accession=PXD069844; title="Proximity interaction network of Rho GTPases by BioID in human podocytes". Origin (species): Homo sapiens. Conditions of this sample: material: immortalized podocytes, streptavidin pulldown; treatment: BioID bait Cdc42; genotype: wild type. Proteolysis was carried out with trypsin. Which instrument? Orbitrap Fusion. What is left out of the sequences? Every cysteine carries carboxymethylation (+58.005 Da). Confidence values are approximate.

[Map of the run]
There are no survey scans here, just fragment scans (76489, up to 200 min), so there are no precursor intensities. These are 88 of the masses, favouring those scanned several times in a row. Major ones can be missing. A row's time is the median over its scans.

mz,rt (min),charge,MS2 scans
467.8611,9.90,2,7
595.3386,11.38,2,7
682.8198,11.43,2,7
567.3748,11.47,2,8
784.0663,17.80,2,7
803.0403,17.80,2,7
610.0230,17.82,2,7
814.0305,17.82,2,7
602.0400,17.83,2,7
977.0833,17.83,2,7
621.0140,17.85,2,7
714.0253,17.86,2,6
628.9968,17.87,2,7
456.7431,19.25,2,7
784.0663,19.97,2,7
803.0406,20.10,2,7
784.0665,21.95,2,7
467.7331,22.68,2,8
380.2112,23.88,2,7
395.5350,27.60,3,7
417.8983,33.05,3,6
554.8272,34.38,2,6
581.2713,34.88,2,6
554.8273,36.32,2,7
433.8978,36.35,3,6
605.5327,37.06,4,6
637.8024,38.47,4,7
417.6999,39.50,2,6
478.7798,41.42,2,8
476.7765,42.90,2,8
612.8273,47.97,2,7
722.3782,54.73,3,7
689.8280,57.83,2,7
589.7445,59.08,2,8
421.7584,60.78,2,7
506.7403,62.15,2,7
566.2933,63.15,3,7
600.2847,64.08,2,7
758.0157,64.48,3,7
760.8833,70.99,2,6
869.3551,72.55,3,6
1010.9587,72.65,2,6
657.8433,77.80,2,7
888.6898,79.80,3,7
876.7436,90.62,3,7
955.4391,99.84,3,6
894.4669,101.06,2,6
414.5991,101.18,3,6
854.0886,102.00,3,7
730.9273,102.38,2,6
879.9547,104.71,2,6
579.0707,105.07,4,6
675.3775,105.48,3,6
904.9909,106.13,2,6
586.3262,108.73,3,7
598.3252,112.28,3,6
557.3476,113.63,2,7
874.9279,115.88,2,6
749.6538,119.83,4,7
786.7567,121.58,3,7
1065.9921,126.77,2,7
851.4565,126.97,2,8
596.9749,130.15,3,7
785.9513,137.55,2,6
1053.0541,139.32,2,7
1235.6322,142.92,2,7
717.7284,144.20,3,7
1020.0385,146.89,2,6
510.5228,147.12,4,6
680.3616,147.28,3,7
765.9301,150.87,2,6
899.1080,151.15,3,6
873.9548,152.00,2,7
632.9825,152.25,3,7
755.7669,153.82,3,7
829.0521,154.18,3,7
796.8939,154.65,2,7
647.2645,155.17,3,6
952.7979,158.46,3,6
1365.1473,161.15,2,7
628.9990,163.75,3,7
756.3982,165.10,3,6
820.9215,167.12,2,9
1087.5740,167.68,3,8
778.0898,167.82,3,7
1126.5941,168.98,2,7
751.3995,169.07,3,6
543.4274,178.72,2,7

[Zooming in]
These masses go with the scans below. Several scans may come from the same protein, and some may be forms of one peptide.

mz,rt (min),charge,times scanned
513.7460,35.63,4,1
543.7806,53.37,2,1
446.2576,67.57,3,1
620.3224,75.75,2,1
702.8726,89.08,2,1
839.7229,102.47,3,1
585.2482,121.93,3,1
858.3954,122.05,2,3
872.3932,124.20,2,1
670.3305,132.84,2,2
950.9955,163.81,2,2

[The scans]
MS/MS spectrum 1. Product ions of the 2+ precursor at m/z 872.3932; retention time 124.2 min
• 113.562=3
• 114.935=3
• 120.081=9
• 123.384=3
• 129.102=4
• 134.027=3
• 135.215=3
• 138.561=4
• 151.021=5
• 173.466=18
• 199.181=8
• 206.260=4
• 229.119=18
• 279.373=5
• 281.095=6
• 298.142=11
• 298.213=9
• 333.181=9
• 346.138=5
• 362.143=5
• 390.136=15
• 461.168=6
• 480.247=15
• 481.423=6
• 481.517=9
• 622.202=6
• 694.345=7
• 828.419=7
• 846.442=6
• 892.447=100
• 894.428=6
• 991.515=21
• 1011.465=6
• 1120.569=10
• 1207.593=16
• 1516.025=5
Interpreted peaks: 333.181 = y3+ +GEK, 480.247 = y4+ +F, 694.345 = y6+ +S[Formyl]V, 892.447 = y8+ +PT, 991.515 = y9+ +V, 1120.569 = y10+ +E, 1207.593 = y11+ +S, 229.119 = b2+ +ID, 390.136 = b3+ +C, 129.102 = y1-H2O+, 362.143 = a3+, 120.081 = immonium F
Peptide: IDCFSEVPTS[Formyl]VFGEK (confidence 85%)
Protein: Nucleolar protein 56 (NOP56, O00567)

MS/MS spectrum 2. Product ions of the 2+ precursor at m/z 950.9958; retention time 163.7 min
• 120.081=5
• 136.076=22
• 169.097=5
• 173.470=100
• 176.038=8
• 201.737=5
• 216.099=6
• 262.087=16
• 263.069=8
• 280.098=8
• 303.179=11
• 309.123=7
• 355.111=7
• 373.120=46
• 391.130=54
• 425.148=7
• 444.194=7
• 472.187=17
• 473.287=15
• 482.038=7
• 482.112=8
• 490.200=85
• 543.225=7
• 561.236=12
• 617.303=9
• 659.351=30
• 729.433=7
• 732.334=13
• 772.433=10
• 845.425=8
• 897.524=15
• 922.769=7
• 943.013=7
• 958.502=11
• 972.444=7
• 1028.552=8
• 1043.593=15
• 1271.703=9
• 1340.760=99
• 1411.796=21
Interpreted peaks: 303.179 = y3+ +GAR, 473.287 = y5+ +AV, 659.351 = y7+ +GE, 772.433 = y8+ +I, 1043.593 = y11+ +SAL, 1340.760 = y14+ +PSL, 1411.796 = y15+ +A, 176.038 = b1+ +[Formyl]-M[Oxidation], 263.069 = b2+ +S, 391.130 = b3+ +Q, 490.200 = b4+ +V, 561.236 = b5+ +A, 373.120 = b3-H2O+, 472.187 = b4-H2O+, 543.225 = b5-H2O+, 169.097 = internal-AP, 216.099 = internal-SQ
Peptide: [Formyl]-M[Oxidation]SQVAPSLSALIGEAVGAR (confidence 90%)
Protein: Nucleolar protein 56 (NOP56, O00567)

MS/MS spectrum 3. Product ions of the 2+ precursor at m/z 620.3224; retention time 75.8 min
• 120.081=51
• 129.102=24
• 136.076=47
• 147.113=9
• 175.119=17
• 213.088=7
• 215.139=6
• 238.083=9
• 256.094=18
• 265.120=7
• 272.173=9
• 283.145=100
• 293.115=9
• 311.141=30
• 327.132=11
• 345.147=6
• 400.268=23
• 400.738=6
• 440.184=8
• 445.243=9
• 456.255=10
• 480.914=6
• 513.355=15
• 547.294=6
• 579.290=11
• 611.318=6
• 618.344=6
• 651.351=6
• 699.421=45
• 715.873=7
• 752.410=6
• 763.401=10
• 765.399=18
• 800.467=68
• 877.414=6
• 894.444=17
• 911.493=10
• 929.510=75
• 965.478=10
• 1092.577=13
Interpreted peaks: 147.113 = y1+ +K, 400.268 = y3+ +PR, 513.355 = y4+ +I, 699.421 = y6+ +GE, 800.467 = y7+ +T, 400.738 = y7++, 929.510 = y8+ +E, 1092.577 = y9+ +Y, 311.141 = b2+ +FY, 440.184 = b3+ +E, 129.102 = y1-H2O+, 911.493 = y8-H2O+, 456.255 = y8-H2O++, 283.145 = a2+, 611.318 = p-H2O++, 265.120 = internal-YE-CO, 293.115 = internal-YE, 120.081 = immonium F, 136.076 = immonium Y
Peptide: FYETGEIPRK (confidence 99%)
Protein: Nucleolar protein 56 (NOP56, O00567)

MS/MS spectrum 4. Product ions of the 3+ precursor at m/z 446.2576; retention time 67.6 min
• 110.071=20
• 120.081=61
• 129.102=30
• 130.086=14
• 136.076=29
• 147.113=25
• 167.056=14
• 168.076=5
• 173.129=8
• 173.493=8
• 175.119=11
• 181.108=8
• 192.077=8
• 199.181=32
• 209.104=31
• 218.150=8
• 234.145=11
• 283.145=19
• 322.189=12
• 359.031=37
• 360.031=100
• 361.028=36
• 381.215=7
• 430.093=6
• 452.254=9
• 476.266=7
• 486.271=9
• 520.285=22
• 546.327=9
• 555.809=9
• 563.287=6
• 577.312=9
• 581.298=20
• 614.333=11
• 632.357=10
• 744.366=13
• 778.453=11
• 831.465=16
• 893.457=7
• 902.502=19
Interpreted peaks: 147.113 = y1+ +K, 218.150 = y2+ +A, 546.327 = y5+ +TNL, 831.465 = y8+ +GS[Formyl]L, 902.502 = y9+ +A, 520.285 = y10++ +H, 555.809 = y11++ +A, 129.102 = y1-H2O+, 130.086 = y1-NH3+, 199.181 = a2+, 322.189 = internal-IAH, 110.071 = immonium H
Peptide: LIAHAGS[Formyl]LTNLAK (confidence 60%); LIAHAGSLT[Formyl]NLAK (confidence 15%)
These differ only in where the modification sits.
Protein: Nucleolar protein 56 (NOP56, O00567), if the peptide is right

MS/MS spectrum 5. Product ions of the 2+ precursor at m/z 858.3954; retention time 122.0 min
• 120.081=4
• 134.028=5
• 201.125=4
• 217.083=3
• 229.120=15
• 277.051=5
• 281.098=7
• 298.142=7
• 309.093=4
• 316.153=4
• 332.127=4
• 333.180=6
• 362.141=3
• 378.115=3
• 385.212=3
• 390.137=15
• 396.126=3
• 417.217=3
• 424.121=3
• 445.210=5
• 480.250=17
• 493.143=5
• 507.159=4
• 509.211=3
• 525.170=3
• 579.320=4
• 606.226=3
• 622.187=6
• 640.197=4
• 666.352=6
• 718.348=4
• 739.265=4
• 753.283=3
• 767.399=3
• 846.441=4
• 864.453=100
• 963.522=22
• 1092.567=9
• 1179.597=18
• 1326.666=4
Against scan 1, this peptide measures about 28.00 Da lighter. Recurring here: scan 1's b2+, b3+, y3+ and y4+. Shifted by that mass: scan 1's y6+ to 666.352, y8+ to 864.453, y9+ to 963.522, y10+ to 1092.567, y11+ to 1179.597.
Interpreted peaks: 333.180 = y3+ +GEK, 480.250 = y4+ +F, 579.320 = y5+ +V, 666.352 = y6+ +S, 767.399 = y7+ +T, 864.453 = y8+ +P, 963.522 = y9+ +V, 1092.567 = y10+ +E, 1179.597 = y11+ +S, 1326.666 = y12+ +F, 229.120 = b2+ +ID, 390.137 = b3+ +C, 753.283 = b6+ +FSE, 316.153 = y3-NH3+, 846.441 = y8-H2O+, 606.226 = b5-H2O+, 201.125 = a2+, 362.141 = a3+, 217.083 = internal-SE, 277.051 = internal-DC, 281.098 = internal-CF-CO, 309.093 = internal-CF, 378.115 = internal-CFS-H2O, 385.212 = internal-VPTS, 396.126 = internal-CFS, 424.121 = internal-DCF, 525.170 = internal-CFSE, 120.081 = immonium F
Peptide: IDCFSEVPTSVFGEK (confidence 99%)
Protein: Nucleolar protein 56 (NOP56, O00567)

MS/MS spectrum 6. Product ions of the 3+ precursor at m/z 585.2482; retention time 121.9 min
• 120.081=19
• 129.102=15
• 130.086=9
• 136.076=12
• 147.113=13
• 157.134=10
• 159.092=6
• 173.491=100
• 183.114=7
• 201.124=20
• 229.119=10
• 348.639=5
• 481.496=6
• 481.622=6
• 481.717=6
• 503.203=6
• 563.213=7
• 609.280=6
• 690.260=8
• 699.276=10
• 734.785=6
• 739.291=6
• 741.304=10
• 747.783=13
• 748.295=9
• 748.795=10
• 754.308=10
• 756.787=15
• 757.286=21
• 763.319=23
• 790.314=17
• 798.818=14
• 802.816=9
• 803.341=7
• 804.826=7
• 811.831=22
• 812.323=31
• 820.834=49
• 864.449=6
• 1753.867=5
Interpreted peaks: 147.113 = y1+ +K, 864.449 = y8+, 609.280 = y11++ +SE[Cation:Ca]V, 763.319 = y13++ +CF, 820.834 = y14++ +D, 229.119 = b2+ +ID, 129.102 = y1-H2O+, 130.086 = y1-NH3+, 754.308 = y13-H2O++, 811.831 = y14-H2O++, 812.323 = y14-NH3++, 201.124 = a2+, 120.081 = immonium F
Peptide: IDCFSEVPTSVFGEK plus a calcium ion in place of two protons (+37.947 Da), site not determined (confidence 40%)
Protein: Nucleolar protein 56 (NOP56, O00567), if the peptide is right

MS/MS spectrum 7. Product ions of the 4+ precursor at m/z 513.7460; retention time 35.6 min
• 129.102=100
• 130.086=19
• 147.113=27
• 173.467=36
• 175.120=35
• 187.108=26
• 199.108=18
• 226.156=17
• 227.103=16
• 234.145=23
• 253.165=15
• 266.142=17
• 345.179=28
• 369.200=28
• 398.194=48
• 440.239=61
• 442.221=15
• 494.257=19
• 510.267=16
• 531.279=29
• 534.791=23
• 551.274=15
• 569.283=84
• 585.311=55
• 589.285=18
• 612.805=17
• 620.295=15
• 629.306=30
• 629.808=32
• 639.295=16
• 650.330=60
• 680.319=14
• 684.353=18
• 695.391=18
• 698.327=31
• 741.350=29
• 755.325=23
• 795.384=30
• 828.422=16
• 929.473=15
Interpreted peaks: 175.120 = y1+ +R, 369.200 = y3+ +GH, 440.239 = y4+ +A, 569.283 = y5+ +E, 698.327 = y6+ +E, 795.384 = y7+ +P, 398.194 = y7++, 345.179 = b3+ +KS[Formyl]T, 828.422 = b7+, 929.473 = b8+ +T, 629.306 = b11++ +VND, 551.274 = y5-H2O+, 680.319 = y6-H2O+, 227.103 = b2-NH3+, 620.295 = b11-H2O++, 199.108 = internal-TP, 226.156 = internal-PK, 629.808 = b11++ 13C
Peptide: KS[Formyl]TPKEETVNDPEEAGHR (confidence 40%); [Formyl]-KSTPKEETVNDPEEAGHR (confidence 30%); KST[Formyl]PKEETVNDPEEAGHR (confidence 15%)
These differ only in where the modification sits.
Protein: Nucleolar protein 56 (NOP56, O00567)

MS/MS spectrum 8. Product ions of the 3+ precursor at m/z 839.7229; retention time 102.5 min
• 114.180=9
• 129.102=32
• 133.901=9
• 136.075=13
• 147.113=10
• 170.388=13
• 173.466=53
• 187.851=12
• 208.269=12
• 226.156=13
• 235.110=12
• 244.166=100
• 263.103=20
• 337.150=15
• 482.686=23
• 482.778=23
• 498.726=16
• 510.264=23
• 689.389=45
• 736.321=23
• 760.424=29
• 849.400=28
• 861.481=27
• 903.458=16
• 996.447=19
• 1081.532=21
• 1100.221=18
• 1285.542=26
Interpreted peaks: 147.113 = y1+ +K, 244.166 = y2+ +P, 689.389 = y7+, 760.424 = y8+ +A, 861.481 = y9+ +T, 263.103 = b2+ +[Formyl]-SF, 736.321 = b6+, 849.400 = b7+ +L, 996.447 = b8+ +M[Oxidation], 498.726 = b8++, 1285.542 = b11+ +SSD, 129.102 = y1-H2O+, 226.156 = y2-H2O+, 235.110 = a2+
Peptide: [Formyl]-SFSKEELM[Oxidation]SSDLEETAGSTSIPK (confidence 20%); SFS[Formyl]KEELM[Oxidation]SSDLEETAGSTSIPK (confidence 10%); S[Formyl]FSKEELM[Oxidation]SSDLEETAGSTSIPK (confidence 5%)
These differ only in where the modification sits.
Protein: Nucleolar protein 56 (NOP56, O00567), if the peptide is right

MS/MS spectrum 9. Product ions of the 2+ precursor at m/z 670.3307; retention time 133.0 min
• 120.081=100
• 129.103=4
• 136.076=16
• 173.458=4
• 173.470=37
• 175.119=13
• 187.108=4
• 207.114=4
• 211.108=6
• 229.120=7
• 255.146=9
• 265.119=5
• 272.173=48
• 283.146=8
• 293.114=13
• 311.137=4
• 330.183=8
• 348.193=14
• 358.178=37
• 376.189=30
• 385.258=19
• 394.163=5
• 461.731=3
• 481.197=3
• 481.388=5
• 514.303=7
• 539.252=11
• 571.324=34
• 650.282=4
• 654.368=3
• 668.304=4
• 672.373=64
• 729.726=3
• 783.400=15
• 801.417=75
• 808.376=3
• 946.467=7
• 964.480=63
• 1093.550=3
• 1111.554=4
Interpreted peaks: 175.119 = y1+ +R, 272.173 = y2+ +P, 385.258 = y3+ +I, 514.303 = y4+ +E, 571.324 = y5+ +G, 672.373 = y6+ +T, 801.417 = y7+ +E, 964.480 = y8+ +Y, 1111.554 = y9+ +F, 229.120 = b2+ +[Formyl]-LS, 376.189 = b3+ +F, 539.252 = b4+ +Y, 668.304 = b5+ +E, 255.146 = y2-NH3+, 654.368 = y6-H2O+, 783.400 = y7-H2O+, 946.467 = y8-H2O+, 1093.550 = y9-H2O+, 211.108 = b2-H2O+, 358.178 = b3-H2O+, 650.282 = b5-H2O+, 348.193 = a3+, 265.119 = internal-YE-CO, 293.114 = internal-YE, 394.163 = internal-YET, 120.081 = immonium F, 136.076 = immonium Y
Peptide: [Formyl]-LSFYETGEIPR (confidence 85%); LS[Formyl]FYETGEIPR (confidence 5%)
These differ only in where the modification sits.
Protein: Nucleolar protein 56 (NOP56, O00567)

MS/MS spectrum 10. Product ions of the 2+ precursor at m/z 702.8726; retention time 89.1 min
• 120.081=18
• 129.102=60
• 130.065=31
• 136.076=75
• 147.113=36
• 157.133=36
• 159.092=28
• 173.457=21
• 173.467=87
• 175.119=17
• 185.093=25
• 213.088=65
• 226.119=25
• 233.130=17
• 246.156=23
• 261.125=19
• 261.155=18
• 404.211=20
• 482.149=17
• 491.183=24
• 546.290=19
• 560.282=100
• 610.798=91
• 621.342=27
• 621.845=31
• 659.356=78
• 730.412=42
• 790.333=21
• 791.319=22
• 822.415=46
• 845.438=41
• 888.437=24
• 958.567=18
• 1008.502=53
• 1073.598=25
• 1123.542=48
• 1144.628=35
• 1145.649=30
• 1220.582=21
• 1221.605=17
Interpreted peaks: 147.113 = y1+ +K, 404.211 = y4+ +GAE, 958.567 = y9+, 1073.598 = y10+ +S[Formyl], 1144.628 = y11+ +A, 621.342 = y12++ +P, 261.125 = b2+ +YP, 888.437 = b8+, 129.102 = y1-H2O+, 233.130 = a2+, 136.076 = immonium Y, 621.845 = y12++ 13C
Peptide: YPAS[Formyl]TVQILGAEK (confidence 90%)
Protein: Nucleolar protein 56 (NOP56, O00567)

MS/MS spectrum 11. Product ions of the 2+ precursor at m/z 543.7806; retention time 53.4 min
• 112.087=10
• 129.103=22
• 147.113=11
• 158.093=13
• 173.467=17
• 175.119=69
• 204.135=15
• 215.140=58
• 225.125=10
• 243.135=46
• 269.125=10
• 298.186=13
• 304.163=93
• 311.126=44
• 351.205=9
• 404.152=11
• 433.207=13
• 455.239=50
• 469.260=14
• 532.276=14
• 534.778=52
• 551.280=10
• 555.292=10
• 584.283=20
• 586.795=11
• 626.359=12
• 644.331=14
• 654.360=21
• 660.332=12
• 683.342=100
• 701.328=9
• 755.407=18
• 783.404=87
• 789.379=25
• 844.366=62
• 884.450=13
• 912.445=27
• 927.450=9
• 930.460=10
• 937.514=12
Interpreted peaks: 175.119 = y1+ +R, 304.163 = y2+ +E, 433.207 = y3+ +E, 532.276 = y4+ +V, 660.332 = y5+ +Q, 789.379 = y6+ +E, 298.186 = b2+ +[Formyl]-LR, 555.292 = b4+ +EQ, 654.360 = b5+ +V, 783.404 = b6+ +E, 912.445 = b7+ +E, 158.093 = y1-NH3+, 755.407 = a6+, 884.450 = a7+, 534.778 = p-H2O++, 112.087 = immonium R-NH3
Peptide: [Formyl]-LREQVEER (confidence 80%)
Protein: Nucleolar protein 56 (NOP56, O00567), if the peptide is right

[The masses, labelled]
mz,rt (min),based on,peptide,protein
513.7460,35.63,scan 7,KS[Formyl]TPKEETVNDPEEAGHR (site uncertain),NOP56
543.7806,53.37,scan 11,[Formyl]-LREQVEER (uncertain),"NOP56, if the peptide is right"
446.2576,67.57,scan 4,LIAHAGS[Formyl]LTNLAK (uncertain),"NOP56, if the peptide is right"
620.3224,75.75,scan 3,FYETGEIPRK,NOP56
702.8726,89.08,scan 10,YPAS[Formyl]TVQILGAEK,NOP56
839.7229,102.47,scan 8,[Formyl]-SFSKEELM[Oxidation]SSDLEETAGSTSIPK (only a guess),"NOP56, if the peptide is right"
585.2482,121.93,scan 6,"IDCFSEVPTSVFGEK, carrying a calcium ion in place of two protons (+37.947 Da) at an undetermined site (only a guess)","NOP56, if the peptide is right"
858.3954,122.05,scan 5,IDCFSEVPTSVFGEK,NOP56
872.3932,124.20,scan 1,IDCFSEVPTS[Formyl]VFGEK,NOP56
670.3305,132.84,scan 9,[Formyl]-LSFYETGEIPR (site uncertain),NOP56
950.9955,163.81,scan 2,[Formyl]-M[Oxidation]SQVAPSLSALIGEAVGAR,NOP56

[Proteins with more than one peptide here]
- Scans 1, 2, 3, 5, 7, 9 and 10: 6 peptides of Nucleolar protein 56 (NOP56, O00567). These scans cover residues 289-307, 321-333, 382-396, 405-416 and 536-553 of its 594 residues. Scans 4, 6, 8 and 11 may belong here too.